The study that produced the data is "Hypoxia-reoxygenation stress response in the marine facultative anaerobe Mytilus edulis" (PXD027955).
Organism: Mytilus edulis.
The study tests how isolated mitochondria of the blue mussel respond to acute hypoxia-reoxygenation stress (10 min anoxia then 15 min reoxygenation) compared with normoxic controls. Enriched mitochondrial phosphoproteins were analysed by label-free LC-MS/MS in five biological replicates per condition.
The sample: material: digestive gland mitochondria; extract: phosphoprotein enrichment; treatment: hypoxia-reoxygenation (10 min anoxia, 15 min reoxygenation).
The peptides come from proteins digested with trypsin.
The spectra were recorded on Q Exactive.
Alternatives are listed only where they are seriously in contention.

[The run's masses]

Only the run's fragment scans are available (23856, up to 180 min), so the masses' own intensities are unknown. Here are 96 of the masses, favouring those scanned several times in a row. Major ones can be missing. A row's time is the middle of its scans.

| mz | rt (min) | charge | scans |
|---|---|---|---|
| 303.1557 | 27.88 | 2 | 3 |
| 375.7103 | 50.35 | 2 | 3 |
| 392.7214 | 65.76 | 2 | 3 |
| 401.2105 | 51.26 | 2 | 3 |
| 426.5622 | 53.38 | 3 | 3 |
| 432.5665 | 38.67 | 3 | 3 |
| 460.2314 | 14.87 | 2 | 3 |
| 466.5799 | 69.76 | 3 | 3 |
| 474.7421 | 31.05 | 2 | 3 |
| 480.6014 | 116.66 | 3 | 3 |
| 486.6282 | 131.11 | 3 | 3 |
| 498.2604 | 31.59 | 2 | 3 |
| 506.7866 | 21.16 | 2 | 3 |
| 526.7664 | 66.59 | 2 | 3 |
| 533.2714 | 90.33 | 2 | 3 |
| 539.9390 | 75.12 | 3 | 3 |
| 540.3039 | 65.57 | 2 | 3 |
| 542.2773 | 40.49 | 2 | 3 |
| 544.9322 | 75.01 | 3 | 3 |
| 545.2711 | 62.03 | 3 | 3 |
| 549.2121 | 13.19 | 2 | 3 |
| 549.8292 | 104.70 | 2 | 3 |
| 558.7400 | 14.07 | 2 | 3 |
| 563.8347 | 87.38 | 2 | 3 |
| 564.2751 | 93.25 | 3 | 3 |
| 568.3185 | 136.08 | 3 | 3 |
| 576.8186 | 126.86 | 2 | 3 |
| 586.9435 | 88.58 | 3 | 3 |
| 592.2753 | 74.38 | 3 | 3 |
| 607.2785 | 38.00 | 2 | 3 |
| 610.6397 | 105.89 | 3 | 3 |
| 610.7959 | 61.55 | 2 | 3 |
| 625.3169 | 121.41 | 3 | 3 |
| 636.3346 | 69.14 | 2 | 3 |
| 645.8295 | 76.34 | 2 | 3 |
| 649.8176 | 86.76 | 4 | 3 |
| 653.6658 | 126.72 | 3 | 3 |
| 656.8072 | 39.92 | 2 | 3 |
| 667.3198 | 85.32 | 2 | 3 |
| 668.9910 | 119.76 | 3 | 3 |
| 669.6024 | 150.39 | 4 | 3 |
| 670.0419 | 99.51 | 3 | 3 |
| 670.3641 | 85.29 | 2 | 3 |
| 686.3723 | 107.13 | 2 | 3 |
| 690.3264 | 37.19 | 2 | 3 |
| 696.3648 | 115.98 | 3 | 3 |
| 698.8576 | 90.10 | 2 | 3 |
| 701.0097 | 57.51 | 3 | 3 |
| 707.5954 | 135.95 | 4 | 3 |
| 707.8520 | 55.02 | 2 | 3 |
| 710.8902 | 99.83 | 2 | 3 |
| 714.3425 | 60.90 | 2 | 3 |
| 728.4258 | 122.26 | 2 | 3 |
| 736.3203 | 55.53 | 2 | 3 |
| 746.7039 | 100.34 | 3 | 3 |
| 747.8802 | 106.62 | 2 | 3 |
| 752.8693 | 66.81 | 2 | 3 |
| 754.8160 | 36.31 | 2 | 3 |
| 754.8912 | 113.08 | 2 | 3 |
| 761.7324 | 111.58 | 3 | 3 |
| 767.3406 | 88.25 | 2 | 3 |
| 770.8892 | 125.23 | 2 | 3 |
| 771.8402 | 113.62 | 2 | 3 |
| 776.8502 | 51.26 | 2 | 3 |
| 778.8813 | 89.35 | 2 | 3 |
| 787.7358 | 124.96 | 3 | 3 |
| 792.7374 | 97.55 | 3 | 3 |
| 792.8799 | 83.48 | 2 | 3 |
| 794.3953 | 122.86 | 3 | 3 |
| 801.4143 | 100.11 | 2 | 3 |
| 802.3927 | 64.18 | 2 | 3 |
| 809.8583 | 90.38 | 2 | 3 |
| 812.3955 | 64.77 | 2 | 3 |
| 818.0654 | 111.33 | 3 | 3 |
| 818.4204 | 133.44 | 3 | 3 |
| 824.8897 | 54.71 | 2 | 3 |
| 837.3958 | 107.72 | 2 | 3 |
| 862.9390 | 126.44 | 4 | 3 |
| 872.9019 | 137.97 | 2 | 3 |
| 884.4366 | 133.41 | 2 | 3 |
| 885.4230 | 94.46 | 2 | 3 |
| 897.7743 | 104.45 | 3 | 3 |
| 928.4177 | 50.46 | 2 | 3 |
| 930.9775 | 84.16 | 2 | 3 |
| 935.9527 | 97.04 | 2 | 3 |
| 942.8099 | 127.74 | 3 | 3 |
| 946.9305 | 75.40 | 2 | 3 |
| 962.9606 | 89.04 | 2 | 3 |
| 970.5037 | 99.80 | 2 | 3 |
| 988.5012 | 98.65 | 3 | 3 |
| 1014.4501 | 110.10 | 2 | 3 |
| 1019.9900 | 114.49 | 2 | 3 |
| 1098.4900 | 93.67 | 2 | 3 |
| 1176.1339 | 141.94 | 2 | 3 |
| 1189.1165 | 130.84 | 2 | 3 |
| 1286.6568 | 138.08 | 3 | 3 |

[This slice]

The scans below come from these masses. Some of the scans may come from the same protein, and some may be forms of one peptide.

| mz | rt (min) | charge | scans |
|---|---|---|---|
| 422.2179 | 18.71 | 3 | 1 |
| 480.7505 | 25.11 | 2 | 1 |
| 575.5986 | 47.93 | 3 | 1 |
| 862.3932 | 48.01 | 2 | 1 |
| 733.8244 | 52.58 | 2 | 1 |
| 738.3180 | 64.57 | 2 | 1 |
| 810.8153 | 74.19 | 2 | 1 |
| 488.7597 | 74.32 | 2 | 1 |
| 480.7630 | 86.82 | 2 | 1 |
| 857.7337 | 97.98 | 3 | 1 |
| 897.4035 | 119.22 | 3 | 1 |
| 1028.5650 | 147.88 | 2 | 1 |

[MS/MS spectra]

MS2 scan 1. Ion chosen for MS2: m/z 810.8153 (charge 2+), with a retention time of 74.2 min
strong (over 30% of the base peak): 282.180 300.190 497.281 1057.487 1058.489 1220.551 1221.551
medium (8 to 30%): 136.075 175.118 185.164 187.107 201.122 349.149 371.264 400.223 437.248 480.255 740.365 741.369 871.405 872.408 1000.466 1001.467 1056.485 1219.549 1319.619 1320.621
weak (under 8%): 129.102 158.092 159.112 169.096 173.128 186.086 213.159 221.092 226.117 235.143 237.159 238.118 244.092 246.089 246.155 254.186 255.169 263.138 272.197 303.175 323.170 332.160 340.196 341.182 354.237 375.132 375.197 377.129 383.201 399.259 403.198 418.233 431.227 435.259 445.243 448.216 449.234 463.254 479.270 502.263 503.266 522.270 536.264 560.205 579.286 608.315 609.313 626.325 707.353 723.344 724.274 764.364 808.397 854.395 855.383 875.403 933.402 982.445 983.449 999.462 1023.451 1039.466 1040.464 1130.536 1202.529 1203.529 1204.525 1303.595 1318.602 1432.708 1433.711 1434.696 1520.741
Peptide: no confident match
Some peaks fit a peptide that may have been co-isolated: VSLVYGQMNEPPGAR [z=2] - y1 = 175.118 | b2 = 187.107 | y2 = 246.155 | b3 = 300.190 | y3 = 303.175 | b4 = 399.259 | y5 = 497.281 | y6 = 626.325 | y7 = 740.365 | y8 = 871.405 | y9 = 999.462 | y10 = 1056.485 | y11 = 1219.549

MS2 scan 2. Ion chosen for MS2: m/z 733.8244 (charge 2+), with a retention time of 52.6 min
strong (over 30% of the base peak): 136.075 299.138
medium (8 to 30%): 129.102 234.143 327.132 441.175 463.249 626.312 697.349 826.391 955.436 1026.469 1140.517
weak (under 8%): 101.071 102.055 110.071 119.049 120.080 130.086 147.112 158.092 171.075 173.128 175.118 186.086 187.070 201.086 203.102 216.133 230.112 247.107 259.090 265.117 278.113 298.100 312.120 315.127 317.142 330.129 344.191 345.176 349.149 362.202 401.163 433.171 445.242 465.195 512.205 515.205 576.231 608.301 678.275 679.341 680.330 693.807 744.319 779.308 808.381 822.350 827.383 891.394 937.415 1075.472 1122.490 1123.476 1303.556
Peptide: YYNAEEAYTQSK - 99%
Protein: RDH12 (MEDL_38747, A0A8S3T1H4)
Fragment ions: imm Y = 136.075 | a2 = 299.138 | y4 = 463.249 | y10 = 1140.517 | y6 = 697.349 | y7 = 826.391 | y5 = 626.312 | y8 = 955.436 | y9 = 1026.469 | b2 = 327.132 | y2 = 234.143 | y1-H2O = 129.102 | b3 = 441.175 | y3 = 362.202 | internal YN = 278.113 | y3-NH3 = 345.176 | y8-H2O = 937.415 | internal NA-CO = 158.092 | y10-NH3 = 1123.476 | internal YNA = 349.149 | internal TQ = 230.112 | y3-H2O = 344.191 | internal NA = 186.086 | y1 = 147.112 | imm E = 102.055 | internal AE = 201.086 | internal YT = 265.117 | y7-H2O = 808.381 | internal AEE = 330.129 | y1-NH3 = 130.086 | imm Q = 101.071 | internal EE = 259.090 | internal NAE = 315.127 | y4-H2O = 445.242 | internal AEE-H2O = 312.120 | internal AEEA = 401.163 | y2-H2O = 216.133 | internal TQS = 317.142 | y5-H2O = 608.301 | y6-H2O = 679.341 | internal YT-H2O = 247.107 | internal EAYT = 465.195

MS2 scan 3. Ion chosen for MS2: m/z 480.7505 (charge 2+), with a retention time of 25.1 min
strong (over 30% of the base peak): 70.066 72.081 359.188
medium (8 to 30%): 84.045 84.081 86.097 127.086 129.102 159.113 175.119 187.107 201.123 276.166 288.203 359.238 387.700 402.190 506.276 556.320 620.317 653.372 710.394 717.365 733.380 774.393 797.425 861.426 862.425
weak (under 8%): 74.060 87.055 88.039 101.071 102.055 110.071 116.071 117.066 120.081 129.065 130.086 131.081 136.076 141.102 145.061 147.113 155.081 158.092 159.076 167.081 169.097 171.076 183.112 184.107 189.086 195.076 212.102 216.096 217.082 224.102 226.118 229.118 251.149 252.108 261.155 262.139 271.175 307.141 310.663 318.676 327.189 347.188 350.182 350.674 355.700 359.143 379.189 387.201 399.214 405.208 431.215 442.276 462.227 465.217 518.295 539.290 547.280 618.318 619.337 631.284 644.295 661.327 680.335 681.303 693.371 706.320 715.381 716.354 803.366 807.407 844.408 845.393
Peptide: VSGPNM[Oxidation]ALR - 99%
Protein: ACAD10 (MEDL_20505, A0A8S3RDY9)
Fragment ions: imm V = 72.081 | y6^2 = 359.188 | imm P = 70.066 | y7-CH4SO = 710.394 | y8-CH4SO = 797.425 | y1 = 175.119 | imm L/I = 86.097 | y7^2 = 387.700 | y5 = 620.317 | a2 = 159.113 | y7 = 774.393 | y2 = 288.203 | y8 isotope = 862.425 | y8 = 861.426 | internal GP-CO = 127.086 | y3 = 359.238 | y5-CH4SO = 556.320 | y6 = 717.365 | b2 = 187.107 | y4 = 506.276 | y6-CH4SO = 653.372 | imm N = 87.055 | y6-CH4SO^2 = 327.189 | y6-NH3^2 = 350.674 | b3-H2O = 226.118 | internal GP = 155.081 | y8^2 = 431.215 | y7-NH3^2 = 379.189 | y7-CH4SO^2 = 355.700 | y1-NH3 = 158.092 | y4-CH4SO = 442.276 | b2-H2O = 169.097 | internal PN = 212.102 | internal PN-CO = 184.107 | internal SG = 145.061 | y2-NH3 = 271.175 | y5^2 = 310.663 | internal SG-CO = 117.066 | y8-CH4SO^2 = 399.214

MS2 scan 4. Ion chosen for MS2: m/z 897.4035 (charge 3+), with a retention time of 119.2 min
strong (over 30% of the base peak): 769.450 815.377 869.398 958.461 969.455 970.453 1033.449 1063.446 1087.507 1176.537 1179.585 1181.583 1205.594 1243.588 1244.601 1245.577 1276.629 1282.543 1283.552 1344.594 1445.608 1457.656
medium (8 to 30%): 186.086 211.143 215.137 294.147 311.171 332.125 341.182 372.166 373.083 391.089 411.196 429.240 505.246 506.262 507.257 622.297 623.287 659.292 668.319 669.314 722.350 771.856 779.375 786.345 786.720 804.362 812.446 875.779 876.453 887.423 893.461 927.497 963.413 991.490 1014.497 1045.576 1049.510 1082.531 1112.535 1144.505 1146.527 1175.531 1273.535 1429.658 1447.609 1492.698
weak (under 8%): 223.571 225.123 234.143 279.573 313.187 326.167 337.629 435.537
Peptide: AIQSHGGAGLC[Carbamidomethyl]DDYPLAM[Oxidation]FYSWGR as its M+2 isotope - 90%
Protein: ACAD10 (MEDL_20505, A0A8S3RDY9)
Fragment ions: y10-CH4SO = 1179.585 | b13 isotope = 1283.552 | y10 isotope = 1244.601 | y10 = 1243.588 | y6 = 815.377 | y8 = 1033.449 | prec^2 = 1344.594 | y8-CH4SO isotope = 970.453 | b14 = 1445.608 | y8-CH4SO = 969.455 | b13 = 1282.543 | y5 = 668.319 | y10^2 = 622.297 | b9 = 779.375 | y9-CH4SO = 1082.531 | y9 = 1146.527 | y4 = 505.246 | b8 = 722.350 | b7^2 = 326.167 | b3 = 313.187

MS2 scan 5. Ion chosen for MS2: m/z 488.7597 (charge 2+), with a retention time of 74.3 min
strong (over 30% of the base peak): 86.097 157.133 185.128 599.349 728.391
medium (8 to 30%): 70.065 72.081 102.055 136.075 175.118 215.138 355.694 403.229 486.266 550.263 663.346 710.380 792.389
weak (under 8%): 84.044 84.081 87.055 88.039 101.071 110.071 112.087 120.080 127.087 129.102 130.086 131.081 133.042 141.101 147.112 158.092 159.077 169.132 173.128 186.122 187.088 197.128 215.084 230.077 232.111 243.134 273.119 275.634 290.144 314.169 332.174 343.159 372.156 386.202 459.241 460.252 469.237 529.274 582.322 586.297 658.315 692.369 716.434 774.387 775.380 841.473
Peptide: ALELM[Oxidation]LDR - 99%
Protein: ACAD10 (MEDL_20505, A0A8S3RDY9)
Fragment ions: imm L/I = 86.097 | a2 = 157.133 | y6-CH4SO = 728.391 | b2 = 185.128 | y5-CH4SO = 599.349 | y1 = 175.118 | y6 = 792.389 | y5 = 663.346 | y3 = 403.229 | y4-CH4SO = 486.266 | y4 = 550.263 | internal LE-CO = 215.138 | imm E = 102.055 | y2 = 290.144 | internal LE = 243.134 | b3 = 314.169 | y5^2 = 332.174 | imm E-H2O = 84.044 | imm D = 88.039 | y4^2 = 275.634 | y2-NH3 = 273.119 | imm R-NH3 = 112.087 | y1-NH3 = 158.092 | y7-CH4SO = 841.473 | y3-NH3 = 386.202

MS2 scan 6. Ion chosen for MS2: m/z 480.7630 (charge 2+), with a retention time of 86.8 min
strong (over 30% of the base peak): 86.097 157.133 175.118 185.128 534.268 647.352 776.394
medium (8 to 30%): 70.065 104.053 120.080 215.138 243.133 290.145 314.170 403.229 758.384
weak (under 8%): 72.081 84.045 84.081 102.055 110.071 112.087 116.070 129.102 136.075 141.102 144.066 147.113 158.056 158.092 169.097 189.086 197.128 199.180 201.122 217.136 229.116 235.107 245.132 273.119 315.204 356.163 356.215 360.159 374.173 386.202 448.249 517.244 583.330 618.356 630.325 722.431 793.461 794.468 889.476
Relative to scan 5, this peptide measures about 15.99 Da lighter. Shared peaks include that scan's b2, b3, y1, y2 and y3. Shifted by that mass: scan 5's y4 to 534.268, y5 to 647.352, y6 to 776.394.
Peptide: ALELMLDR - 99%
Protein: ACAD10 (MEDL_20505, A0A8S3RDY9)
Fragment ions: imm L/I = 86.097 | a2 = 157.133 | y6 = 776.394 | y5 = 647.352 | b2 = 185.128 | y1 = 175.118 | y4 = 534.268 | y3 = 403.229 | internal LE-CO = 215.138 | internal LE = 243.133 | b3 = 314.170 | y6-H2O = 758.384 | imm M = 104.053 | y2 = 290.145 | imm E = 102.055 | y2-NH3 = 273.119 | internal LM-CO = 217.136 | y3-NH3 = 386.202 | internal LM = 245.132 | internal ELM-H2O = 356.163 | y1-NH3 = 158.092 | internal ELM = 374.173 | imm E-H2O = 84.045 | imm R-NH3 = 112.087 | y4-NH3 = 517.244 | internal LD-CO = 201.122 | y7 = 889.476 | internal LD = 229.116 | internal MLD = 360.159 | y5-NH3 = 630.325 | internal LEL = 356.215

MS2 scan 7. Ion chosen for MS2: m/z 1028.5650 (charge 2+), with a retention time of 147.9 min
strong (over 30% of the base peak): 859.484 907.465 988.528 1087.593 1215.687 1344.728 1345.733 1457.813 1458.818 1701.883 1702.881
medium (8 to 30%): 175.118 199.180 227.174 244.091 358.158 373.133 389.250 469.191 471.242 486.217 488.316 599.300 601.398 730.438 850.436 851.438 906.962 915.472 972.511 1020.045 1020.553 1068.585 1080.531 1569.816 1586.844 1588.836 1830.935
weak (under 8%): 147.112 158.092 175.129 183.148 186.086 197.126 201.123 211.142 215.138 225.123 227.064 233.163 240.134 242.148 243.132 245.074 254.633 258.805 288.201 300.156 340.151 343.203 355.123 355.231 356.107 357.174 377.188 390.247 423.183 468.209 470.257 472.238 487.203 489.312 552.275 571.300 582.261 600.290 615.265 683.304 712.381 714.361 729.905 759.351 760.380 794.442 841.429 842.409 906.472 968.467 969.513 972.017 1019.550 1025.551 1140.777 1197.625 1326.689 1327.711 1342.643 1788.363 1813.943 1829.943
Peptide: LLQDELEKVEEEIVTLR - 99%
Protein: Tumor protein D54 (MEDL_47213, A0A8S3TTF4)
Fragment ions: y9 = 1087.593 | y8 = 988.528 | y10 = 1215.687 | y11 isotope = 1345.733 | y11 = 1344.728 | y12 isotope = 1458.818 | y14 isotope = 1702.881 | y12 = 1457.813 | y7 = 859.484 | y14 = 1701.883 | y3 = 389.250 | y1 = 175.118 | a2 = 199.180 | internal QDE = 373.133 | y6 = 730.438 | internal QD = 244.091 | b5 = 599.300 | internal LQDE = 486.217 | y15^2 = 915.472 | prec-NH3^2 isotope = 1020.553 | b9 = 1068.585 | y5 = 601.398 | y13 = 1586.844 | y15-NH3^2 = 906.962 | internal DEL = 358.158 | y4 = 488.316 | b2 = 227.174 | y14^2 = 851.438 | internal EEIV = 471.242 | prec-NH3^2 = 1020.045 | y13-NH3 = 1569.816 | internal LQD = 357.174 | y11-NH3 = 1327.711 | internal EL = 243.132 | b6 = 712.381 | b7 = 841.429 | b4 = 470.257 | internal DELE = 487.203 | internal DE = 245.074 | internal LQ = 242.148 | internal TL = 215.138 | y16^2 = 972.017 | y15 = 1829.943 | internal QDE-H2O = 355.123 | prec-H2O^2 = 1019.550 | b3 = 355.231 | y15-H2O^2 = 906.472 | b8 = 969.513 | internal TL-H2O = 197.126 | b10 = 1197.625 | y2 = 288.201 | internal DEL-H2O = 340.151 | internal DE-H2O = 227.064 | internal VT = 201.123 | internal EL-H2O = 225.123 | y1-NH3 = 158.092

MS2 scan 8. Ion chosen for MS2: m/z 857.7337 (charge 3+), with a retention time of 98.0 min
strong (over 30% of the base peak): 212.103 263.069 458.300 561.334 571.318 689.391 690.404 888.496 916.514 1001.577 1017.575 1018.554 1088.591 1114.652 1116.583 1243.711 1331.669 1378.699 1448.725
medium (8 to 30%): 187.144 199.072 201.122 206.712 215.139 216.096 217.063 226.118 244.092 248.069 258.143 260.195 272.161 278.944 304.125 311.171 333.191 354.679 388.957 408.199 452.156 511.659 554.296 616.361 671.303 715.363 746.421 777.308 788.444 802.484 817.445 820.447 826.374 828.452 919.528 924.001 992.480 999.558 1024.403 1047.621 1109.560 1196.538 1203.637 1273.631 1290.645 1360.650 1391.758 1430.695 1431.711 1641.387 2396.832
Peptide: SC[Carbamidomethyl]FGMTEPNVASSDATNIQSSIVR - 99%
Protein: ACAD10 (MEDL_20505, A0A8S3RDY9)
Fragment ions: y6 = 689.391 | y9 = 1017.575 | y8 = 916.514 | y10 = 1088.591 | y5 = 561.334 | y14 = 1448.725 | internal PNV = 311.171 | y7 = 802.484 | y13-NH3 = 1360.650 | b2 = 248.069 | y12 = 1290.645 | y14-NH3 = 1431.711 | y5-H2O^2 = 272.161 | y11 = 1203.637 | y14-H2O = 1430.695 | b9 = 1024.403 | y9-H2O = 999.558 | y12-NH3 = 1273.631 | b4 = 452.156 | internal VAS = 258.143

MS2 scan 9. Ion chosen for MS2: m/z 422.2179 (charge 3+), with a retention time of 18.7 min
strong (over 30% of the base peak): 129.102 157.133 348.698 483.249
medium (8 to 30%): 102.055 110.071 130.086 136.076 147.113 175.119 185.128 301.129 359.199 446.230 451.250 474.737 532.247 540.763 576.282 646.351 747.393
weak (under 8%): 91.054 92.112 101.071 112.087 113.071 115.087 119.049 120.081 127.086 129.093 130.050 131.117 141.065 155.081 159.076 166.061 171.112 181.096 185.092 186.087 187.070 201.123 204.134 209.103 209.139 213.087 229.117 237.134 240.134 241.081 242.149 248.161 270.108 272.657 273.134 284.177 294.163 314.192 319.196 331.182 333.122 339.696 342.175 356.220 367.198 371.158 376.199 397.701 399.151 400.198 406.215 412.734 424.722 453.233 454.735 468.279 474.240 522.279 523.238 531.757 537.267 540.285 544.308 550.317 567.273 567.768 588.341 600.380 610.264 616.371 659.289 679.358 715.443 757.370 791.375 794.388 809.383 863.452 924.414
Peptide: IADGPDEVHRR - 99%
Protein: ACAD10 (MEDL_20505, A0A8S3RDY9)
Fragment ions: y8^2 = 483.249 | y5^2 = 348.698 | a2 = 157.133 | y1 = 175.119 | y9^2 = 540.763 | y10^2 = 576.282 | imm H = 110.071 | imm E = 102.055 | y8-NH3^2 = 474.737 | y3-NH3 = 451.250 | b2 = 185.128 | y9-NH3^2 = 532.247 | y4^2 = 284.177 | internal DGP = 270.108 | y7^2 = 454.735 | imm R-NH3 = 112.087 | internal GP-CO = 127.086 | y5-NH3 = 679.358 | y4-NH3 = 550.317 | y6-NH3 = 794.388 | y8-H2O^2 = 474.240 | internal EV-CO = 201.123 | internal GP = 155.081 | internal AD = 187.070 | internal PD = 213.087 | internal AD-CO = 159.076 | internal EV = 229.117 | y5-H2O^2 = 339.696 | y10-NH3^2 = 567.768 | internal VH-CO = 209.139 | y6^2 = 406.215 | y2-NH3 = 314.192 | y6-NH3^2 = 397.701 | y10-H2O^2 = 567.273 | y9-H2O^2 = 531.757 | internal PD-CO = 185.092 | internal VH = 237.134 | internal EVHR = 522.279 | internal GPDE = 399.151 | y3 = 468.279

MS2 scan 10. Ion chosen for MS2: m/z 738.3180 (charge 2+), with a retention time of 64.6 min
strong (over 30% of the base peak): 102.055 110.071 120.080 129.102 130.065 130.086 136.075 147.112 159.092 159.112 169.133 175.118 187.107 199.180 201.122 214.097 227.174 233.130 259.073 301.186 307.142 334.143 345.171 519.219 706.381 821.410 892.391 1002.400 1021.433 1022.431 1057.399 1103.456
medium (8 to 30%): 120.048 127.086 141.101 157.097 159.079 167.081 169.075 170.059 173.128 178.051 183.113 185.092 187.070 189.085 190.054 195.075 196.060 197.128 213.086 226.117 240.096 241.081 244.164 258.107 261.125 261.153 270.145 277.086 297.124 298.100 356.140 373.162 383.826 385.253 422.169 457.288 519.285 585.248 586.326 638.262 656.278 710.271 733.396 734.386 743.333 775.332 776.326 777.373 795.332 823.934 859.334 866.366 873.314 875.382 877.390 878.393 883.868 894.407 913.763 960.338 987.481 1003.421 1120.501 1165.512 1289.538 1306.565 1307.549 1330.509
Peptide: WWTSGAMHPDC[Carbamidomethyl]K - 90%
Protein: ACAD10 (MEDL_20505, A0A8S3RDY9)
Fragment ions: imm W = 159.092 | y1-H2O = 129.102 | y10 = 1103.456 | y2 = 307.142 | y4 = 519.219 | imm H = 110.071 | y1 = 147.112 | a2 = 345.171 | y9 = 1002.400 | y1-NH3 = 130.086 | b10^2 = 585.248 | b2 = 373.162 | y11 = 1289.538 | y3 = 422.169 | y5 = 656.278 | y5-H2O = 638.262

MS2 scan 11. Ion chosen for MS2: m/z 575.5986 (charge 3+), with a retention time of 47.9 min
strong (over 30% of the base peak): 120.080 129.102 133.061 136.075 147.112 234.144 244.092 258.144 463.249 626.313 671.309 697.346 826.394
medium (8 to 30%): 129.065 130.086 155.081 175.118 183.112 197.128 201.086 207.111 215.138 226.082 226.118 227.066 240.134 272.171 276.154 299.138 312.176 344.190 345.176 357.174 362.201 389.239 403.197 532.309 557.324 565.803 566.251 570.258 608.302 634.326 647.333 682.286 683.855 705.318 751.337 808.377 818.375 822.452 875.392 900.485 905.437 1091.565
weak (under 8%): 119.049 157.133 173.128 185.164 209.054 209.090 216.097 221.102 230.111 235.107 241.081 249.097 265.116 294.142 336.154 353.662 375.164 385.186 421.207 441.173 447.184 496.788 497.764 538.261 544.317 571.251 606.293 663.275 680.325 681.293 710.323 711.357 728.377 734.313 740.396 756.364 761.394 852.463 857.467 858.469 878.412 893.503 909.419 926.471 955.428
Peptide: EKYYNAEEAYTQSK as its M+1 isotope - 98%
Protein: RDH12 (MEDL_38747, A0A8S3T1H4)
Fragment ions: imm Y = 136.075 | y1-H2O = 129.102 | y4 = 463.249 | y6 = 697.346 | y5 = 626.313 | y7 = 826.394 | y1 = 147.112 | b2 = 258.144 | y2 = 234.144 | b2-H2O = 240.134 | y3-NH3 = 345.176 | y1-NH3 = 130.086 | b3-H2O = 403.197 | y7-H2O = 808.377 | y3-H2O = 344.190 | y3 = 362.201 | b6-H2O = 751.337 | y5-H2O = 608.302 | b3 = 421.207 | y6-NH3 = 680.325 | internal AYT = 336.154 | y8 = 955.428 | internal YYN = 441.173

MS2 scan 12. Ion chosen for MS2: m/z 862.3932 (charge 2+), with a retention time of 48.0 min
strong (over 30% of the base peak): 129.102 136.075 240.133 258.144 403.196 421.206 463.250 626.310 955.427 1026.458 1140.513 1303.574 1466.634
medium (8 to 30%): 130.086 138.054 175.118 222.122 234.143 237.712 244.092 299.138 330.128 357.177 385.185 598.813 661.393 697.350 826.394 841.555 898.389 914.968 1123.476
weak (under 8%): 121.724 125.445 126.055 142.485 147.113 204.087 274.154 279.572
Against scan 2, the neutral mass is about 257.14 Da heavier. Shared peaks include scan 2's y2, y4, y5, y6, y7, y8, y9 and y10.
Peptide: EKYYNAEEAYTQSK - 99%
Protein: RDH12 (MEDL_38747, A0A8S3T1H4)
Fragment ions: y1-H2O = 129.102 | b2-H2O = 240.133 | b3 = 421.206 | y10 = 1140.513 | y4 = 463.250 | y5 = 626.310 | imm Y = 136.075 | y12 = 1466.634 | y11 = 1303.574 | y9 = 1026.458 | b3-H2O = 403.196 | b2 = 258.144 | y8 = 955.427 | y2 = 234.143 | internal AEE = 330.128 | y6 = 697.350 | y7 = 826.394 | y10-NH3 = 1123.476 | b7 = 898.389 | y1-NH3 = 130.086 | y1 = 147.113

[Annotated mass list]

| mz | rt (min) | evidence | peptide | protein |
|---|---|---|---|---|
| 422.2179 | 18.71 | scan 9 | IADGPDEVHRR | ACAD10 (A0A8S3RDY9) |
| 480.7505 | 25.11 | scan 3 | VSGPNM[Oxidation]ALR | ACAD10 (A0A8S3RDY9) |
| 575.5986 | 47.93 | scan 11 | EKYYNAEEAYTQSK as its M+1 isotope | RDH12 (A0A8S3T1H4) |
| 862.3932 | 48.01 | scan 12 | EKYYNAEEAYTQSK | RDH12 (A0A8S3T1H4) |
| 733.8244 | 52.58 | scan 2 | YYNAEEAYTQSK | RDH12 (A0A8S3T1H4) |
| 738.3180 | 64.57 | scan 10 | WWTSGAMHPDC[Carbamidomethyl]K | ACAD10 (A0A8S3RDY9) |
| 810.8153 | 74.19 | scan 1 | not assigned | - |
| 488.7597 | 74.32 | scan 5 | ALELM[Oxidation]LDR | ACAD10 (A0A8S3RDY9) |
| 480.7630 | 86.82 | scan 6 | ALELMLDR | ACAD10 (A0A8S3RDY9) |
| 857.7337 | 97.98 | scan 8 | SC[Carbamidomethyl]FGMTEPNVASSDATNIQSSIVR | ACAD10 (A0A8S3RDY9) |
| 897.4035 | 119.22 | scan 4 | AIQSHGGAGLC[Carbamidomethyl]DDYPLAM[Oxidation]FYSWGR as its M+2 isotope | ACAD10 (A0A8S3RDY9) |
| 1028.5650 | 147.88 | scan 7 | LLQDELEKVEEEIVTLR | Tumor protein D54 (A0A8S3TTF4) |

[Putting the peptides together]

- Scans 2, 11 and 12: 2 peptides of RDH12 (MEDL_38747, A0A8S3T1H4). These scans cover residues 87-100 of its 182 residues.
- Scans 3, 4, 5, 6, 8, 9 and 10: 6 peptides of ACAD10 (MEDL_20505, A0A8S3RDY9). These scans cover residues 227-250, 262-273, 369-376, 387-395, 400-423 and 458-468 of its 483 residues.